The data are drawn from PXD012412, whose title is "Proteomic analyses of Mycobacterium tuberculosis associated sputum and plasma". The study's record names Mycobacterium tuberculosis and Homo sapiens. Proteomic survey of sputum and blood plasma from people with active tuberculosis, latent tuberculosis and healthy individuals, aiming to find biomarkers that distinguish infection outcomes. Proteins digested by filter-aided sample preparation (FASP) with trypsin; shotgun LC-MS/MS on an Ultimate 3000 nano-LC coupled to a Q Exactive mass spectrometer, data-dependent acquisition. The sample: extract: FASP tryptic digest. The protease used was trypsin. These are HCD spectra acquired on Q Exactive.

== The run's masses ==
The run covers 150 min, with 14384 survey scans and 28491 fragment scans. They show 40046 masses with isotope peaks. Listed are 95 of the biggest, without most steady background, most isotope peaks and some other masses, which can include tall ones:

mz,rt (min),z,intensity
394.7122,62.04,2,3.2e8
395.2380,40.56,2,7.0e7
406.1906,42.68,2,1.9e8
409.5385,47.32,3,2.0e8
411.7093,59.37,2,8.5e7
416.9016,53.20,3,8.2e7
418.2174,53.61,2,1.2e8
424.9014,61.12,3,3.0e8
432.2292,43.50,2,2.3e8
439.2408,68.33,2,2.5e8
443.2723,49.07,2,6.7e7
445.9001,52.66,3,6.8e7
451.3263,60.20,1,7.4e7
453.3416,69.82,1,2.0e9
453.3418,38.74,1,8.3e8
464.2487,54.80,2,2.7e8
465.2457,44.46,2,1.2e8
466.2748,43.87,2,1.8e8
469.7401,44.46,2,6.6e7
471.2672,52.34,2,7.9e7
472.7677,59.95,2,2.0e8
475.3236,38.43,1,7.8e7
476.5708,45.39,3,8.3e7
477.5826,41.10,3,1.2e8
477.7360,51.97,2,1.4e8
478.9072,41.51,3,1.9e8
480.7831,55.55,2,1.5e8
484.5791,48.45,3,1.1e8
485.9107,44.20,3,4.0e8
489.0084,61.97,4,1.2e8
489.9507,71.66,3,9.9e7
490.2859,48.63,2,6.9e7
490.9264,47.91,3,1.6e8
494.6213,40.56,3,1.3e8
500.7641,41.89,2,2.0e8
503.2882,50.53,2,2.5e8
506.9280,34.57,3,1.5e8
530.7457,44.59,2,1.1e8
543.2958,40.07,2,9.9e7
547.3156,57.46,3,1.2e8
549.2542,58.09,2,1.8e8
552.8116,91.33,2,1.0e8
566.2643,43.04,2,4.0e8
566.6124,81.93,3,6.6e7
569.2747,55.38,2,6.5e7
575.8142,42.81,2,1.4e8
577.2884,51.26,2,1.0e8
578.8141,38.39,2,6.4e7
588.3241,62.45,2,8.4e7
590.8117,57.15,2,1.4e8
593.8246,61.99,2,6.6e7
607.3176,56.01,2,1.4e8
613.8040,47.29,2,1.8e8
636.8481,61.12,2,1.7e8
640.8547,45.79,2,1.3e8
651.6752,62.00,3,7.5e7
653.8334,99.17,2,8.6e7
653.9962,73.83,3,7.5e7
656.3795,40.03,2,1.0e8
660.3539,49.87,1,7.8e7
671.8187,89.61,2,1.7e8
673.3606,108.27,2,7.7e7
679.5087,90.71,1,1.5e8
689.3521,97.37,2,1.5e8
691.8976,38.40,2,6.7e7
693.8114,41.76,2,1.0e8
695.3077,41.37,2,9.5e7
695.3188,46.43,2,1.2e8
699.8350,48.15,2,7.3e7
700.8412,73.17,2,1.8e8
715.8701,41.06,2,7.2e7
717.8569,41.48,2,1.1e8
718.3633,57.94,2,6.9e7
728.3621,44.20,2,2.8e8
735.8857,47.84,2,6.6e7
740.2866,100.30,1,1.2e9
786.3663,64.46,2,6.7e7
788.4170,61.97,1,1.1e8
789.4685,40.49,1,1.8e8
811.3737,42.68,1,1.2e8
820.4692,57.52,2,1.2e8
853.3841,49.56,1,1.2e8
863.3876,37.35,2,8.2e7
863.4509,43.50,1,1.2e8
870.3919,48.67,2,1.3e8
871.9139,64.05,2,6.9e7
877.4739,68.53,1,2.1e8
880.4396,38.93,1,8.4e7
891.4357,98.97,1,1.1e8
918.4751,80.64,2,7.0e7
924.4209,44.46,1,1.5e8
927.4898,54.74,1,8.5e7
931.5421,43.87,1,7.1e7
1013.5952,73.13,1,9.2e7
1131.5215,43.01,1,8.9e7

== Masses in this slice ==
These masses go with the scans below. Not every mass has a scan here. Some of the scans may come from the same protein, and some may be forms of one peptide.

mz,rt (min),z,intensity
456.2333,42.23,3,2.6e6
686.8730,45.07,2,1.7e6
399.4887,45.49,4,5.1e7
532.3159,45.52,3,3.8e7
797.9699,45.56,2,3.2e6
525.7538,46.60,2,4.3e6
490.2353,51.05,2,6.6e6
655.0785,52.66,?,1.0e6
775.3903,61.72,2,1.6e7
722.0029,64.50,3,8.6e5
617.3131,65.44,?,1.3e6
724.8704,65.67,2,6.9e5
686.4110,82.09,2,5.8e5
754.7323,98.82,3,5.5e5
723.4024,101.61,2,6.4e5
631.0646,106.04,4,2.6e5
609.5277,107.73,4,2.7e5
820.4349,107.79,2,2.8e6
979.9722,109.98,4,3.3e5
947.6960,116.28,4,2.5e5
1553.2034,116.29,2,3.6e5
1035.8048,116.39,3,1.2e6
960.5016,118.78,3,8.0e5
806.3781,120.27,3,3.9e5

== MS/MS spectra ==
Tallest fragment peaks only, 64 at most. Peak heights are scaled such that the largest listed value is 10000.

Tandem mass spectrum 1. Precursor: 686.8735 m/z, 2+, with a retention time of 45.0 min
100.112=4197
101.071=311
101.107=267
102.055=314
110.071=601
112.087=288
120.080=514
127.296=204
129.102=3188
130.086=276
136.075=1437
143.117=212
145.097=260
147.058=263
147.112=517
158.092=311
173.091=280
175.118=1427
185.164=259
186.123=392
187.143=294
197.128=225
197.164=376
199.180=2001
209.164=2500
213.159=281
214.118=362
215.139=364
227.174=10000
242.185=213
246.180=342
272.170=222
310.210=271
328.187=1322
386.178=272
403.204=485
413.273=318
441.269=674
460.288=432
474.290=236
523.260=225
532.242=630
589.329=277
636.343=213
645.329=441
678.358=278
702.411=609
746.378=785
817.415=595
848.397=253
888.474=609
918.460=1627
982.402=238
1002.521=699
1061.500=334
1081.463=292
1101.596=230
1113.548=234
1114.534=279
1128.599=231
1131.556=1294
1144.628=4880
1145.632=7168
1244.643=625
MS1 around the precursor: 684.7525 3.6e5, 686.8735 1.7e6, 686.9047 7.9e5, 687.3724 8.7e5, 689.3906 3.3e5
What each peak is:
y_1	175.118
y_4	460.288
y_5	589.329
y_6	702.411
y_8	888.474
y_9	1002.521
y_10	1131.556
y_11	1244.643
b_2	242.185
y_1-NH3	158.092
y_10-H2O	1113.548
y_10-NH3	1114.534
a_1	101.107
precursor-NH3++	678.358
immonium E	102.055
immonium R-NH3	112.087
Candidate peptides: {"KLENGEIETIAR": 0.90}
Protein: Adipocyte plasma membrane-associated protein (APMAP, Q9HDC9)

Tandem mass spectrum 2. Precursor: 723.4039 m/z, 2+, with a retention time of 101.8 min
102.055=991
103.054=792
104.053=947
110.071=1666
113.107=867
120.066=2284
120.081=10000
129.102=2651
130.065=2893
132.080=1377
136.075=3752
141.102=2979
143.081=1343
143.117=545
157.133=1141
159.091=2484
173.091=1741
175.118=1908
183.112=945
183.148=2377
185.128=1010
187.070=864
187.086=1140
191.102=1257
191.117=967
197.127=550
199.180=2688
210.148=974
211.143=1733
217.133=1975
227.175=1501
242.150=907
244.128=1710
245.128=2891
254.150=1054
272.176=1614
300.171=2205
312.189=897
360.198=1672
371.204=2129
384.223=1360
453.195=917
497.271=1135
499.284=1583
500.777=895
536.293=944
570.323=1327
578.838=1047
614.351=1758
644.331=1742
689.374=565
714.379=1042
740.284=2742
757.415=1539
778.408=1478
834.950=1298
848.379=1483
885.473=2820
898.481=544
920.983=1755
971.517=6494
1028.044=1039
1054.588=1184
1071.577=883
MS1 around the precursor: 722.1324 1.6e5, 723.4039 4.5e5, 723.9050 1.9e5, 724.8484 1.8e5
What each peak is:
y_1	120.066
y_2	191.102
y_7	689.374
b_2	245.128
b_6	644.331
b_7	757.415
b_9++	500.777
b_10	1071.577
b_10++	536.293
y_1-H2O	102.055
y_2-H2O	173.091
y_3-H2O	244.128
a_2	217.133
int(PLT)	312.189
int(PLTNA)	497.271
immonium F	120.081
Candidate peptides: {"FPLTNAIKDALAAT": 0.99}
Protein: Chitinase-3-like protein 1 (CHI3L1, P36222)

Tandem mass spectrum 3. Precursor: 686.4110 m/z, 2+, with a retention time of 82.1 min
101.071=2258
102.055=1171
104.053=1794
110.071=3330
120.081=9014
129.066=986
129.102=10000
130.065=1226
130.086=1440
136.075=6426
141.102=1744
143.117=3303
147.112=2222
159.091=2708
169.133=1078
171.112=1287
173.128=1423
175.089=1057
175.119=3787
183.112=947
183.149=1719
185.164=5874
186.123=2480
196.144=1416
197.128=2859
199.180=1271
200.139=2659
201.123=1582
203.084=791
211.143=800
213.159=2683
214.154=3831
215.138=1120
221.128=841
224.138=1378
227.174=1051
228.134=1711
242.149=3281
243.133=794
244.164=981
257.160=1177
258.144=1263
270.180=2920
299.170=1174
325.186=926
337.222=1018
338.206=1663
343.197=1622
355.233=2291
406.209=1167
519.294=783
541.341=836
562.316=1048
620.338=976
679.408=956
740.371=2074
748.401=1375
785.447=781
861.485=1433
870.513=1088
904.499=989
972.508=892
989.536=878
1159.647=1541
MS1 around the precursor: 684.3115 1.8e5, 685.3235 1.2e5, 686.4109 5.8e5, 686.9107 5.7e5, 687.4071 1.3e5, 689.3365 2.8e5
What each peak is:
y_6	562.316
y_7++	338.206
y_10	904.499
b_2	242.149
b_3	355.233
y_1-H2O	102.055
y_2-H2O	201.123
b_2-H2O	224.138
b_3-H2O	337.222
b_7-H2O	679.408
a_1	101.071
a_2	214.154
Candidate peptides: {"QLLLSAALSAGKVT": 0.75, "other": 0.25}
Protein: Chitinase-3-like protein 1 (CHI3L1, P36222), if the peptide is right

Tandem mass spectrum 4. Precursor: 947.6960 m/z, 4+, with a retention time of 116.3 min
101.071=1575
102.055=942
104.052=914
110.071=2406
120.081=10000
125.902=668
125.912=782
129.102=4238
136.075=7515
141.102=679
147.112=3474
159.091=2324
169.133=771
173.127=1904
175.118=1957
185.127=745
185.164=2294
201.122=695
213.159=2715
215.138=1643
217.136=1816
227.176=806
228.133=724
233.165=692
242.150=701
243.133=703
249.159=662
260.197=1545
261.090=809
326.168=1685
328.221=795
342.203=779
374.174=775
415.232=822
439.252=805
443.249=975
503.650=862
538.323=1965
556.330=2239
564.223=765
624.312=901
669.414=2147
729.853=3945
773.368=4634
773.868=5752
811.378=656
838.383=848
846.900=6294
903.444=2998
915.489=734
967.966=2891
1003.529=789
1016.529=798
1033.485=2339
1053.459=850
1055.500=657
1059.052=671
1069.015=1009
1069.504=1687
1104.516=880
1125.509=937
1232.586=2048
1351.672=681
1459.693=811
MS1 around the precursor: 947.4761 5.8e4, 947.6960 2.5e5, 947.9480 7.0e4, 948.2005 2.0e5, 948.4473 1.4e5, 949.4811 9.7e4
What each peak is:
y_1	147.112
y_2	260.197
y_9	1003.529
y_13++	729.853
y_14++	773.368
y_15++	846.900
y_16++	903.444
y_17++	967.966
y_18++	1033.485
y_19++	1069.015
y_20++	1104.516
b_2	213.159
b_3	342.203
b_4	443.249
b_5	556.330
b_6	669.414
b_8	915.489
b_9	1016.529
y_1-H2O	129.102
y_15-NH3++	838.383
b_5-H2O	538.323
a_2	185.164
int(TL)	215.138
int(LL)	227.176
int(QL)	242.150
int(IE)	243.133
int(ME)	261.090
int(TLL)	328.221
int(MEL)	374.174
immonium Q	101.071
immonium E	102.055
immonium M	104.052
immonium F	120.081
immonium Y	136.075
y_14++ isotope	773.868
Candidate peptides: {"VIETLLMDTPSSYEAAMELFSPDQDMREAGAQLK via the M+1 peak": 0.99}
Protein: Uteroglobin (SCGB1A1, P11684)

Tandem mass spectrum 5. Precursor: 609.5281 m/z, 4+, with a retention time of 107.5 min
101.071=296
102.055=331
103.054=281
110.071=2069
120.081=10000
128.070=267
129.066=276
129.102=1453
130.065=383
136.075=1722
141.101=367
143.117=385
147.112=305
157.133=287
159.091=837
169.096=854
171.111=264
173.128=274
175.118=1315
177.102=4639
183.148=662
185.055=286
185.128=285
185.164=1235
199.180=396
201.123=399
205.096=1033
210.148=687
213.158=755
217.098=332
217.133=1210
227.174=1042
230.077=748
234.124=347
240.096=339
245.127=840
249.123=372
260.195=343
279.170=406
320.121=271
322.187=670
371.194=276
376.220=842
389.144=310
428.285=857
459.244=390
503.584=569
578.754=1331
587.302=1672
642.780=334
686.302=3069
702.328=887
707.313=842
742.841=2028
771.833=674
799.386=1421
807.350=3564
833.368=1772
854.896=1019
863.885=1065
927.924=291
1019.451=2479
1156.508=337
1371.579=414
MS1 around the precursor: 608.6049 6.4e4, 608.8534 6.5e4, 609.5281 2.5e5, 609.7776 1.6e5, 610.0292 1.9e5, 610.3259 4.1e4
What each peak is:
y_1	175.118
y_2	322.187
y_3	459.244
y_4	587.302
y_5	702.328
y_6	833.368
y_7	1019.451
y_8	1156.508
y_8++	578.754
y_10++	642.780
y_11	1371.579
y_11++	686.302
y_12++	742.841
y_13++	799.386
y_15++	927.924
b_2	205.096
b_3	320.121
y_14-NH3++	854.896
a_2	177.102
int(GA)	129.066
int(LS-CO)	173.128
int(LL-CO)	199.180
int(LS)	201.123
int(LL)	227.174
int(DN)	230.077
int(EQL)	371.194
immonium Q	101.071
immonium E	102.055
immonium H	110.071
immonium F	120.081
immonium W	159.091
Candidate peptides: {"GFDNFEQLLSGAHWMDQHFR": 0.99}
Protein: Glucose-6-phosphate isomerase (GPI, P06744)

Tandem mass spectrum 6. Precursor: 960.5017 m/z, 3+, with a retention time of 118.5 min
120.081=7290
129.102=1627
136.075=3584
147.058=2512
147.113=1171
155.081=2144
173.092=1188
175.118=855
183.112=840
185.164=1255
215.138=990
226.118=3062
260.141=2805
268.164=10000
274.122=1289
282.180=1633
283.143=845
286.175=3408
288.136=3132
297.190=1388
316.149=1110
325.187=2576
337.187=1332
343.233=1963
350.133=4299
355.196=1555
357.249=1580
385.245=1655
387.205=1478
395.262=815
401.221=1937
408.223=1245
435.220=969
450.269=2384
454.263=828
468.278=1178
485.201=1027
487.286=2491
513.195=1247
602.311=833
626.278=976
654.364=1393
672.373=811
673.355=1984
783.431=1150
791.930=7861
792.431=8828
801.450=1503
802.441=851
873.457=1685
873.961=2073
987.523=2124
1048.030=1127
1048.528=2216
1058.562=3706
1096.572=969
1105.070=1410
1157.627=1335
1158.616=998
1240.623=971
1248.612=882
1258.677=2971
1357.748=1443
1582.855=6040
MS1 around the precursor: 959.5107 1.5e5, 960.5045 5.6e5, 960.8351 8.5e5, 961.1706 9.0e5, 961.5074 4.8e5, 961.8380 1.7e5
What each peak is:
y_1	147.113
y_3	343.233
y_5	487.286
y_6	602.311
y_7	673.355
y_8	801.450
y_8++	401.221
y_10	1058.562
y_11	1157.627
y_12	1258.677
y_13	1357.748
y_16	1582.855
y_16++	791.930
y_17++	873.457
y_20++	1048.030
b_2	173.092
b_3	286.175
b_4	385.245
b_6	672.373
b_9	987.523
y_1-H2O	129.102
y_8-H2O	783.431
b_2-H2O	155.081
b_3-H2O	268.164
b_6-H2O	654.364
a_4	357.249
int(TL)	215.138
int(PGA)	226.118
int(C[Propionamide]L-CO)	260.141
int(VC[Propionamide])	274.122
int(C[Propionamide]L)	288.136
int(ISD)	316.149
int(PGAV)	325.187
int(SDF)	350.133
int(LVC[Propionamide])	387.205
int(SDFY)	513.195
immonium F	120.081
immonium Y	136.075
y_16++ isotope	792.431
y_17++ isotope	873.961
y_20++ isotope	1048.528
Candidate peptides: {"ATLVC[Propionamide]LISDFYPGAVTVAWKADGSPVK": 0.75, "other": 0.25}
Protein: Immunoglobulin lambda-1 light chain (P0DOX8) (or a close relative), if the peptide is right

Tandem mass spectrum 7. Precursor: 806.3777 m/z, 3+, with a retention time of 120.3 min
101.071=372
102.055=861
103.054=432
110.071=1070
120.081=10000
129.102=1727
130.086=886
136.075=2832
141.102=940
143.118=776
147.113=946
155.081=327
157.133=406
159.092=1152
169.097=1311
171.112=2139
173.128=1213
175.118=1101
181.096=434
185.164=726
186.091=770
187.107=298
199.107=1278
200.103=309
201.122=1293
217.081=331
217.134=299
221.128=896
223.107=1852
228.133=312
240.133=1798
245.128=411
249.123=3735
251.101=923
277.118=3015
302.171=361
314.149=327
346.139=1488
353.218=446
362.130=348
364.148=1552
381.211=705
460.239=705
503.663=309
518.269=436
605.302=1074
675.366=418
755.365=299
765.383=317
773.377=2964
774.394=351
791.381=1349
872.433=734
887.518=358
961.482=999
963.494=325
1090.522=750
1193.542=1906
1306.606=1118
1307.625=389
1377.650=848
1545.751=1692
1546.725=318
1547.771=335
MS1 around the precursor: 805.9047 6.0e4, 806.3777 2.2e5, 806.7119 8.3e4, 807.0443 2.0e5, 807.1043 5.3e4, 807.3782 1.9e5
What each peak is:
y_1	147.113
y_3	381.211
y_4	518.269
y_5	605.302
y_6	791.381
y_8	961.482
y_9	1090.522
y_10	1193.542
y_11	1306.606
y_12	1377.650
y_14	1545.751
y_14++	773.377
y_16++	872.433
b_2	277.118
b_3	364.148
y_1-H2O	129.102
y_1-NH3	130.086
b_3-H2O	346.139
a_2	249.123
int(PA-CO)	141.102
int(GL-CO)	143.118
int(PA)	169.097
int(GL)	171.112
int(PT-H2O)	181.096
int(PT)	199.107
int(ES)	217.081
int(FP-CO)	217.134
int(SY-CO)	223.107
int(PAA)	240.133
int(FP)	245.128
int(SY)	251.101
int(PAAL)	353.218
immonium E	102.055
immonium H	110.071
immonium F	120.081
immonium Y	136.075
immonium W	159.092
Candidate peptides: {"FESYFPTPAALCEGLWSHSFK": 0.99}
Protein: Folate receptor gamma (FOLR3, P41439)

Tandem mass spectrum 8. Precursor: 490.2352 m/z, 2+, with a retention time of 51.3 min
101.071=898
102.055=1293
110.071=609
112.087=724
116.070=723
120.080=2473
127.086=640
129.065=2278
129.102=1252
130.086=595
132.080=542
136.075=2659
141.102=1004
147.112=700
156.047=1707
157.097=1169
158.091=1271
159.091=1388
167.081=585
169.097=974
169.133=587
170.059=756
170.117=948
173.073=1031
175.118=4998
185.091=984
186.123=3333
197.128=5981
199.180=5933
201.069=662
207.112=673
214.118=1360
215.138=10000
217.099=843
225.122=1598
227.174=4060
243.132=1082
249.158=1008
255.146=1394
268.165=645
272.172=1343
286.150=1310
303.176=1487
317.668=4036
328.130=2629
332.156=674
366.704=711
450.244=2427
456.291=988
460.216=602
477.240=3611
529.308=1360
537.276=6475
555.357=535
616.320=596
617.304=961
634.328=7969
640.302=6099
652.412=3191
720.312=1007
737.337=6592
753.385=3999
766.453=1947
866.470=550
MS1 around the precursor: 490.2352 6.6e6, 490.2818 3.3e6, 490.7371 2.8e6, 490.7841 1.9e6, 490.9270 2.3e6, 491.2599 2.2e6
What each peak is:
y_1	175.118
y_2	303.176
y_3	450.244
y_4	537.276
y_5	634.328
y_5++	317.668
y_6	737.337
b_2	243.132
y_1-NH3	158.091
y_2-NH3	286.150
y_5-H2O	616.320
y_5-NH3	617.304
y_6-NH3	720.312
b_2-H2O	225.122
b_3-H2O	328.130
a_1	102.055
a_2	215.138
int(PS-CO)	157.097
int(PS-H2O)	167.081
int(CP-CO)	173.073
int(PS)	185.091
int(CP)	201.069
int(IC)	217.099
int(PSF)	332.156
int(PSFQ)	460.216
immonium Q	101.071
immonium R-NH3	112.087
immonium F	120.080
Candidate peptides: {"EICPSFQR": 0.99}
Protein: Uteroglobin (SCGB1A1, P11684)

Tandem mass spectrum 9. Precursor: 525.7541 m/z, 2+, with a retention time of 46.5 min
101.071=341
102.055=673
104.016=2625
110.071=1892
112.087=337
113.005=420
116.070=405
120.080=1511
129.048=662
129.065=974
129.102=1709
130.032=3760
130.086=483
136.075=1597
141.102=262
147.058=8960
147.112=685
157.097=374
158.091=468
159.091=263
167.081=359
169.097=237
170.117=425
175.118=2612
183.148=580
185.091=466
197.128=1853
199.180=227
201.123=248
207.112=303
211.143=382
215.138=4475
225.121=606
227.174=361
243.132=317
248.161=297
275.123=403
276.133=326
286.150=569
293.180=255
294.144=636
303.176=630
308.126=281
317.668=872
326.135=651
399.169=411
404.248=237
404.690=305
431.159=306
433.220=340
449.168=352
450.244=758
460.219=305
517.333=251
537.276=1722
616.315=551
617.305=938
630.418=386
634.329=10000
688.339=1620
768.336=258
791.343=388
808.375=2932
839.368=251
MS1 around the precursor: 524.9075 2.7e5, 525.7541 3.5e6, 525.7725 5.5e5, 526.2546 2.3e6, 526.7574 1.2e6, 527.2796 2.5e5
Relative to scan 8, this peptide measures about 71.04 Da heavier. Shared peaks include that scan's y_1, y_2, y_3, y_4, y_5 and y_5++.
What each peak is:
y_1	175.118
y_2	303.176
y_3	450.244
y_4	537.276
y_5	634.329
y_5++	317.668
y_1-NH3	158.091
y_2-NH3	286.150
y_3-NH3	433.220
y_5-H2O	616.315
y_5-NH3	617.305
b_4-H2O	399.169
int(PSFQ)	460.219
immonium Q	101.071
immonium E	102.055
immonium R-NH3	112.087
immonium F	120.080
Candidate peptides: {"AEICPSFQR": 0.99}
Protein: Uteroglobin (SCGB1A1, P11684)

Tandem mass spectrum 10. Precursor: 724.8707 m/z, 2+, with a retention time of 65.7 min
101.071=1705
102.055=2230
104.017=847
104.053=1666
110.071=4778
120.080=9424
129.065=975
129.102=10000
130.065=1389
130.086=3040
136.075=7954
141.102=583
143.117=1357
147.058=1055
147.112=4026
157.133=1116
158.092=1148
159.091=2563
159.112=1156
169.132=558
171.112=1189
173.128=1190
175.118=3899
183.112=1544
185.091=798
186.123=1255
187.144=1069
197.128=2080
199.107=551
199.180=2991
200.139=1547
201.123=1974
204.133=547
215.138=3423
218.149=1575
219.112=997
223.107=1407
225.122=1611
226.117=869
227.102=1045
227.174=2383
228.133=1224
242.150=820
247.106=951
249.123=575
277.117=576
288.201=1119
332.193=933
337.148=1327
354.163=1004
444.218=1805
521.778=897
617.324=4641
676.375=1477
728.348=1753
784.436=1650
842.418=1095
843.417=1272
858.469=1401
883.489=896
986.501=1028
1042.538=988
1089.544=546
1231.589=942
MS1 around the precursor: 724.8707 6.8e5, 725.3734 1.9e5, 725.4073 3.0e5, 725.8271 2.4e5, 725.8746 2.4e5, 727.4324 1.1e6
What each peak is:
y_1	147.112
y_2	218.149
y_3	332.193
b_4	444.218
b_7	784.436
b_8	883.489
b_9	986.501
b_11	1231.589
y_1-H2O	129.102
y_1-NH3	130.086
y_2-H2O	200.139
y_2-NH3	201.123
immonium M	104.053
Candidate peptides: {"ARTDLLNVCMNAK": 0.99}
Protein: Folate receptor gamma (FOLR3, P41439)

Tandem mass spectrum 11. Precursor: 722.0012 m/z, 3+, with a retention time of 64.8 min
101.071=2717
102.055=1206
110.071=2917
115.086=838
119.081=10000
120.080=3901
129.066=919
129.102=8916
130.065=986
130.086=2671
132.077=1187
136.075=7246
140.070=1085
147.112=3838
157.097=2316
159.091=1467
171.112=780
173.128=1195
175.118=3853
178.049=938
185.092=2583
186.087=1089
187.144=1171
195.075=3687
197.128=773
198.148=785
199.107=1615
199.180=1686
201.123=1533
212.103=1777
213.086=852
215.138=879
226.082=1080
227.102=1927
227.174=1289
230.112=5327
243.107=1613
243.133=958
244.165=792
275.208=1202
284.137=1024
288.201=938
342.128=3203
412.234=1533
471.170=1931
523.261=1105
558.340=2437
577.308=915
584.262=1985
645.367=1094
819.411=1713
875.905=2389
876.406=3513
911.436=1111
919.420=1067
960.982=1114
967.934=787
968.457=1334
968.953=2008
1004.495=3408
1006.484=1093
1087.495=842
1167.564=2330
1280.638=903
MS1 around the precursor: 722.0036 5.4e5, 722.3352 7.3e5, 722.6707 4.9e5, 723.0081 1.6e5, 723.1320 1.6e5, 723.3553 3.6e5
What each peak is:
y_1	147.112
y_2	275.208
y_4	558.340
y_5	645.367
y_6	819.411
y_8	1004.495
y_9	1167.564
y_10	1280.638
y_14++	875.905
y_15++	919.420
y_16++	967.934
b_2	230.112
y_1-H2O	129.102
y_1-NH3	130.086
b_2-H2O	212.103
b_2-NH3	213.086
int(PED)	342.128
int(PWK)	412.234
int(PEDE)	471.170
immonium Q	101.071
immonium E	102.055
immonium Y	136.075
immonium W	159.091
y_14++ isotope	876.406
Candidate peptides: {"TQPSPEDELYGQC[Propionamide]SPWKK": 0.90}
Protein: Folate receptor gamma (FOLR3, P41439)

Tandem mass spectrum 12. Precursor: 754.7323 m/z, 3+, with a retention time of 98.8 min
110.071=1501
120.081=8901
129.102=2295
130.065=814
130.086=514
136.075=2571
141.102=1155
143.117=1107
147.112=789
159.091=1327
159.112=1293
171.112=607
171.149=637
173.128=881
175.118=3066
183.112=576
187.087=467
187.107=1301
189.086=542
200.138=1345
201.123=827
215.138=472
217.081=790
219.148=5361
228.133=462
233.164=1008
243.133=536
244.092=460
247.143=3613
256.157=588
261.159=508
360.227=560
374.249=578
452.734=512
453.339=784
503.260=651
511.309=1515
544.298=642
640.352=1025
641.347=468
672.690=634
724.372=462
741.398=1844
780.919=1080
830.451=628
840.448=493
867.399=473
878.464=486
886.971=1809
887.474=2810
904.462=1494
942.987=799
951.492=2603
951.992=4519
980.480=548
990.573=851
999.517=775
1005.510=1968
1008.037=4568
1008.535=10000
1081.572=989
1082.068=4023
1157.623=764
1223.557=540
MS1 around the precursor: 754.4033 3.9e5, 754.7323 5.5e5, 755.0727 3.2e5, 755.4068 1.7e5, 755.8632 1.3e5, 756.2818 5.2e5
What each peak is:
y_1	175.118
y_3	374.249
y_4	511.309
y_4++	256.157
y_5	640.352
y_6	741.398
y_7	904.462
y_7++	452.734
y_8	1005.510
y_8++	503.260
y_15++	887.474
y_16++	951.992
y_17++	1008.535
y_17+++	672.690
y_18++	1082.068
b_2	247.143
b_3	360.227
b_9++	544.298
b_17++	980.480
y_6-NH3	724.372
y_10-H2O	1157.623
y_15-H2O++	878.464
y_16-H2O++	942.987
y_17-H2O++	999.517
a_2	219.148
int(AV-CO)	143.117
int(AV)	171.112
int(VT-CO)	173.128
int(VT-H2O)	183.112
int(AK)	200.138
int(VT)	201.123
int(LE-CO)	215.138
int(FL-CO)	233.164
int(LE)	243.133
int(FL)	261.159
immonium H	110.071
immonium F	120.081
immonium Y	136.075
Candidate peptides: {"VFLEN[Deamidated]VIRDAVTYTEHAKR": 0.20, "VFLENVIR[Deamidated]DAVTYTEHAKR": 0.20, "VFLENVIRDAVTYTEHAKR via the M+1 peak": 0.20, "other": 0.40}
Protein: Histone H4 (H4C1, P62805), if the peptide is right

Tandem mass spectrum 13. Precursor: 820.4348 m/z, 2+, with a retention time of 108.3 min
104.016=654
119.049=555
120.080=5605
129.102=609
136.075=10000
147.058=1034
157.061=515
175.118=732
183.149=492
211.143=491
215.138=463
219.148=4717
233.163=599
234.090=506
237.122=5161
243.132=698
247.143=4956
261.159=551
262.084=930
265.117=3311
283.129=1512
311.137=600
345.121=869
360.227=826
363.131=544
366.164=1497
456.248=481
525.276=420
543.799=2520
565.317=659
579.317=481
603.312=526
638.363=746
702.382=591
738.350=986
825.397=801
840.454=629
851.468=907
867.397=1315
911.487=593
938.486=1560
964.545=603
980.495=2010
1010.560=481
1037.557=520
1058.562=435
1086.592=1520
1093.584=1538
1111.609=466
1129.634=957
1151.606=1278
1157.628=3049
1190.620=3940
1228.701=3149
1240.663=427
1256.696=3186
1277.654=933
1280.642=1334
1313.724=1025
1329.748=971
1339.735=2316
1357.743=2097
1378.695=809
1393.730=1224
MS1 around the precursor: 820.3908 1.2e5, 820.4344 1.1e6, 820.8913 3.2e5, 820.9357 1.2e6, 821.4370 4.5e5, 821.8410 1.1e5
What each peak is:
y_2	283.129
y_8	938.486
y_9	1037.557
y_10	1151.606
y_11	1280.642
y_12	1393.730
b_2	247.143
b_3	360.227
b_5	603.312
b_6	702.382
b_9	1086.592
b_9++	543.799
b_10	1157.628
b_10++	579.317
b_11	1256.696
b_12	1357.743
y_2-H2O	265.117
y_3-H2O	366.164
b_12-H2O	1339.735
a_2	219.148
a_10	1129.634
a_11	1228.701
a_12	1329.748
int(LE-CO)	215.138
int(FL-CO)	233.163
int(LE)	243.132
int(FL)	261.159
immonium F	120.080
immonium Y	136.075
Candidate peptides: {"VFLENVIRDAVTYT": 0.99}
Protein: Histone H4 (H4C1, P62805)

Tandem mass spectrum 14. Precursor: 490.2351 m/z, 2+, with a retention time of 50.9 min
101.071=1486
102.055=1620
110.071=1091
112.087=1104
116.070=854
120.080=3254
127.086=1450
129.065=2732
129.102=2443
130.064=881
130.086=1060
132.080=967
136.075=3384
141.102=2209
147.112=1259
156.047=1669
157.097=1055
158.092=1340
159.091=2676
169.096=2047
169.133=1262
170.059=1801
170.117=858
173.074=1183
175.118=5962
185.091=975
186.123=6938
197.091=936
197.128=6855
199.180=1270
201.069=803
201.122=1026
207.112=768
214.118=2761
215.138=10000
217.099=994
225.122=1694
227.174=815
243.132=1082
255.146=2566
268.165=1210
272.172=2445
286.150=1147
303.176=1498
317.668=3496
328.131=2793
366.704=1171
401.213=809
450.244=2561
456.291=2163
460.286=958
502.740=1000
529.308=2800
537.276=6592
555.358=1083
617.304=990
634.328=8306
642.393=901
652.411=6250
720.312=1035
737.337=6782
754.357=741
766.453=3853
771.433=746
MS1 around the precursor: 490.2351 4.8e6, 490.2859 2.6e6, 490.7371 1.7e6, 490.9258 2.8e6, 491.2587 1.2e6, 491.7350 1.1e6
Same precursor as scan 8 and at about the same time. Shared peaks include scan 8's b_2, y_1, y_2, y_3, y_4, y_5, y_5++ and y_6.
What each peak is:
y_1	175.118
y_2	303.176
y_3	450.244
y_4	537.276
y_5	634.328
y_5++	317.668
y_6	737.337
b_2	243.132
y_1-NH3	158.092
y_2-NH3	286.150
y_5-NH3	617.304
y_6-NH3	720.312
b_2-H2O	225.122
b_3-H2O	328.131
a_1	102.055
a_2	215.138
int(PS-CO)	157.097
int(CP-CO)	173.074
int(PS)	185.091
int(CP)	201.069
int(IC)	217.099
immonium Q	101.071
immonium R-NH3	112.087
immonium F	120.080
Candidate peptides: {"EICPSFQR": 0.99}
Protein: Uteroglobin (SCGB1A1, P11684)

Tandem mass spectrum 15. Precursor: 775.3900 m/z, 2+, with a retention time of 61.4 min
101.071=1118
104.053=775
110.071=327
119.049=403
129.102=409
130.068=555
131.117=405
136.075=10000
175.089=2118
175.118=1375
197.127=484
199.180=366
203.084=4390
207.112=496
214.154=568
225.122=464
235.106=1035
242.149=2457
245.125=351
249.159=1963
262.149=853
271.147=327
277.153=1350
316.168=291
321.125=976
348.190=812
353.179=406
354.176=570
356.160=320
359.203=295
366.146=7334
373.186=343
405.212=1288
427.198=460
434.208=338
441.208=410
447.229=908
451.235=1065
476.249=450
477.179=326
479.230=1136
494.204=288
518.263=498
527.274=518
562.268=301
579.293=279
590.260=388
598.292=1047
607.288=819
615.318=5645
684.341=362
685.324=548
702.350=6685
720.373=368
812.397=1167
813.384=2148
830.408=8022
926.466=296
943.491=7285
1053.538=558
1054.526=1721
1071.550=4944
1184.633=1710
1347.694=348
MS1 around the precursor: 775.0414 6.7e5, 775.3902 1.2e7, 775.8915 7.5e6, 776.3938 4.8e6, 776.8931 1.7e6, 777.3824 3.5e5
What each peak is: none made
Candidate peptides: not identified

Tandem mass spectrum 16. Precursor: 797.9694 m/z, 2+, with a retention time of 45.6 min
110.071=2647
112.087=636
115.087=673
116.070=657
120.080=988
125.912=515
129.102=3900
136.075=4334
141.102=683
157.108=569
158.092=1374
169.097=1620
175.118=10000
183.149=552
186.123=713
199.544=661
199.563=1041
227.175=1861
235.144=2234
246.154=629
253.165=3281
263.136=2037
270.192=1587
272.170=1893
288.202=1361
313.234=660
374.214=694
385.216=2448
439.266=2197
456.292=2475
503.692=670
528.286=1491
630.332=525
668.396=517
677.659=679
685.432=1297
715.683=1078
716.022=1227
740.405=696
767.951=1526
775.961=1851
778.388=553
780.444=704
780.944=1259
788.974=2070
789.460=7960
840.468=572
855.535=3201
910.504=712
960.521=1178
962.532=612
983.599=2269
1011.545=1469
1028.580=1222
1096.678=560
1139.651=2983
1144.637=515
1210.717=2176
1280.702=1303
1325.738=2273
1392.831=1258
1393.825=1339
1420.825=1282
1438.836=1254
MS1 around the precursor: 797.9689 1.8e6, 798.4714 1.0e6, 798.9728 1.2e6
What each peak is:
y_1	175.118
y_2	288.202
y_4	456.292
y_6	685.432
y_8	855.535
y_9	983.599
y_10	1096.678
y_11	1210.717
y_12	1325.738
b_2	270.192
b_3	385.216
b_6	740.405
b_8	910.504
b_9	1011.545
b_10	1139.651
b_13	1420.825
y_1-H2O	157.108
y_1-NH3	158.092
y_4-NH3	439.266
y_6-NH3	668.396
b_2-NH3	253.165
a_13	1392.831
precursor-H2O++	788.974
precursor-NH3++	789.460
int(PA-CO)	141.102
int(PA)	169.097
immonium R-NH3	112.087
a_13 isotope	1393.825
Candidate peptides: {"LRDNIQGITKPAIR": 0.99}
Protein: Histone H4 (H4C1, P62805)

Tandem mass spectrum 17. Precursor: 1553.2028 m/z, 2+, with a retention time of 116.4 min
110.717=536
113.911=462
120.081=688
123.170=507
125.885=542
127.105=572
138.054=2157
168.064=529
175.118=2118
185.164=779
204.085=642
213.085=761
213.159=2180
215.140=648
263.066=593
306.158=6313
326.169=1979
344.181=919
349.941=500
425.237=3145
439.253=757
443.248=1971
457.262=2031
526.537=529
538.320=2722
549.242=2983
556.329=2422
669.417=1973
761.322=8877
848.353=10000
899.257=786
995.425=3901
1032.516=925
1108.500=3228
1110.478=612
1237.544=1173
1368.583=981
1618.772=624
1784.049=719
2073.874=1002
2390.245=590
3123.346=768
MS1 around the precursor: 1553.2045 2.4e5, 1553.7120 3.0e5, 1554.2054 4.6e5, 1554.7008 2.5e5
What each peak is:
y_1	175.118
y_2	306.158
y_4	549.242
y_6	761.322
y_7	848.353
y_8	995.425
y_9	1108.500
y_10	1237.544
y_11	1368.583
y_18	2073.874
b_2	213.159
b_4	443.248
b_5	556.329
b_6	669.417
b_9	1032.516
b_4-H2O	425.237
b_5-H2O	538.320
a_2	185.164
int(PD)	213.085
int(TL)	215.140
int(M[Oxidation]D)	263.066
int(IET-H2O)	326.169
int(IET)	344.181
int(IETL)	457.262
immonium F	120.081
Candidate peptides: {"VIETLLM[Oxidation]DTPSSYEAAMELFSPDQDMR": 0.99}
Protein: Uteroglobin (SCGB1A1, P11684)

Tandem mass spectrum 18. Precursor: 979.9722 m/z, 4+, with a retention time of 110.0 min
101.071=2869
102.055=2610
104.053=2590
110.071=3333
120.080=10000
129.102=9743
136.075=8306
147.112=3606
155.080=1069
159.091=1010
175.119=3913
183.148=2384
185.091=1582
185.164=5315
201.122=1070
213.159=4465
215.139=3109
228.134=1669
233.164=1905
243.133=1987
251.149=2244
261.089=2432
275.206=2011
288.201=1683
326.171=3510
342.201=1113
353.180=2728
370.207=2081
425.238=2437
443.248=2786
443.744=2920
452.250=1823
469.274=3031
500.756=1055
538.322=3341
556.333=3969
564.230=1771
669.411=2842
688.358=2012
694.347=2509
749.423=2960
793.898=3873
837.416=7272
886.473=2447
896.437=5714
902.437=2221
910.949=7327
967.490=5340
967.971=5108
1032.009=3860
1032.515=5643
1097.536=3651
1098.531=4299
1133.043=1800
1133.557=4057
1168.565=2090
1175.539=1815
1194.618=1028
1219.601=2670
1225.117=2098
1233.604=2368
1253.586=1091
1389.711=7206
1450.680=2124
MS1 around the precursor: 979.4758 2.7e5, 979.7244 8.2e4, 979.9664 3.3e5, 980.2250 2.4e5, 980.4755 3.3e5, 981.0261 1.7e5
What each peak is:
y_1	147.112
y_2	275.206
y_14++	793.898
y_15++	837.416
y_16++	910.949
y_17++	967.490
y_18++	1032.009
y_19++	1097.536
y_20++	1133.043
y_21++	1168.565
b_2	213.159
b_3	342.201
b_4	443.248
b_5	556.333
b_6	669.411
y_1-H2O	129.102
y_16-NH3++	902.437
b_4-H2O	425.238
b_5-H2O	538.322
a_2	185.164
int(PS)	185.091
int(TL)	215.139
int(IE)	243.133
int(ME)	261.089
int(GAQL)	370.207
int(PSSYE)	564.230
immonium Q	101.071
immonium E	102.055
immonium M	104.053
immonium F	120.080
immonium Y	136.075
y_18++ isotope	1032.515
Candidate peptides: {"VIETLLMDTPSSYEAAMELFSPDQDMREAGAQLKK via the M+2 peak": 0.90}
Protein: Uteroglobin (SCGB1A1, P11684)

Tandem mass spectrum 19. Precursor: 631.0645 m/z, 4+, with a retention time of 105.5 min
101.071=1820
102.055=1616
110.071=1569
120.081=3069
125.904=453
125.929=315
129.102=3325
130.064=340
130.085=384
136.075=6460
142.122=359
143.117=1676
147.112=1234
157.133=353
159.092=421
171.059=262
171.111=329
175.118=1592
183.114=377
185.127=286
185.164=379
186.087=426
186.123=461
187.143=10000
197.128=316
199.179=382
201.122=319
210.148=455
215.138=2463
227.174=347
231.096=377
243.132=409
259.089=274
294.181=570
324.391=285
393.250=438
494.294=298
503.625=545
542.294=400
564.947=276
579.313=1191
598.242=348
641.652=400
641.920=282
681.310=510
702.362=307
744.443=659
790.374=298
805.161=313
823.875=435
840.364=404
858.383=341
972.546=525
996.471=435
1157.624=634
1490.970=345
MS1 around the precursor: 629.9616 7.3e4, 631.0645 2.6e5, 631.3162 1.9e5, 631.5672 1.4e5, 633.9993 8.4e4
What each peak is:
y_1	147.112
y_2	294.181
y_3	393.250
y_3++	197.128
y_4	494.294
y_6	744.443
y_8	972.546
y_10	1157.624
y_10++	579.313
b_2	215.138
y_1-H2O	129.102
y_1-NH3	130.085
y_9-NH3++	542.294
a_2	187.143
int(TV-H2O)	183.114
int(GQ)	186.087
int(GK)	186.123
int(LL-CO)	199.179
int(TV)	201.122
int(LL)	227.174
int(EE-CO)	231.096
int(LE)	243.132
int(EE)	259.089
immonium Q	101.071
immonium E	102.055
immonium H	110.071
immonium F	120.081
immonium Y	136.075
Candidate peptides: {"TLEEGKGDLEEYGQDLLHTVFK": 0.90}
Protein: Nicotinamide phosphoribosyltransferase (NAMPT, P43490)

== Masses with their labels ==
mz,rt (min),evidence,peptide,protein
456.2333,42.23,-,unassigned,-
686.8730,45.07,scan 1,KLENGEIETIAR,APMAP
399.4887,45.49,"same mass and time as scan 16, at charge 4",LRDNIQGITKPAIR,H4C1
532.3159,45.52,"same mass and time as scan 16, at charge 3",LRDNIQGITKPAIR,H4C1
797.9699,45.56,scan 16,LRDNIQGITKPAIR,H4C1
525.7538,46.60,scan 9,AEICPSFQR,SCGB1A1
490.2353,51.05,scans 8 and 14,EICPSFQR,SCGB1A1
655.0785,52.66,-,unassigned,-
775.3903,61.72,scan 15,unassigned,-
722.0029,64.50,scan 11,TQPSPEDELYGQC[Propionamide]SPWKK,FOLR3
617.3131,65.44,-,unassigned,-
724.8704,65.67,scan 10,ARTDLLNVCMNAK,FOLR3
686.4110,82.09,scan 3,QLLLSAALSAGKVT (uncertain),"CHI3L1, if the peptide is right"
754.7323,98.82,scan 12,VFLEN[Deamidated]VIRDAVTYTEHAKR (only a guess),"H4C1, if the peptide is right"
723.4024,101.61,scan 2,FPLTNAIKDALAAT,CHI3L1
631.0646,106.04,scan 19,TLEEGKGDLEEYGQDLLHTVFK,NAMPT
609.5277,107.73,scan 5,GFDNFEQLLSGAHWMDQHFR,GPI
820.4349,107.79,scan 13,VFLENVIRDAVTYT,H4C1
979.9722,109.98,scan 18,VIETLLMDTPSSYEAAMELFSPDQDMREAGAQLKK via the M+2 peak,SCGB1A1
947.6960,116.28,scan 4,VIETLLMDTPSSYEAAMELFSPDQDMREAGAQLK via the M+1 peak,SCGB1A1
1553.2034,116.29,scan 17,VIETLLM[Oxidation]DTPSSYEAAMELFSPDQDMR,SCGB1A1
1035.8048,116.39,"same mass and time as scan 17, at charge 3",VIETLLM[Oxidation]DTPSSYEAAMELFSPDQDMR,SCGB1A1
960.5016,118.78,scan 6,ATLVC[Propionamide]LISDFYPGAVTVAWKADGSPVK (uncertain),"Immunoglobulin lambda-1 light chain (P0DOX8) (or a close relative), if the peptide is right"
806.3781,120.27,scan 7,FESYFPTPAALCEGLWSHSFK,FOLR3

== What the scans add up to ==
- Scans 4, 8, 9, 14, 17 and 18: 5 peptides of Uteroglobin (SCGB1A1, P11684). These scans cover residues 21-64 of its 91 residues.
- Scans 7, 10 and 11: 3 peptides of Folate receptor gamma (FOLR3, P41439). These scans cover residues 29-41, 45-62 and 178-198 of its 245 residues.
- Scans 13 and 16: 2 peptides of Histone H4 (H4C1, P62805). These scans cover residues 23-36 and 61-74 of its 103 residues. Scan 12 may belong here too.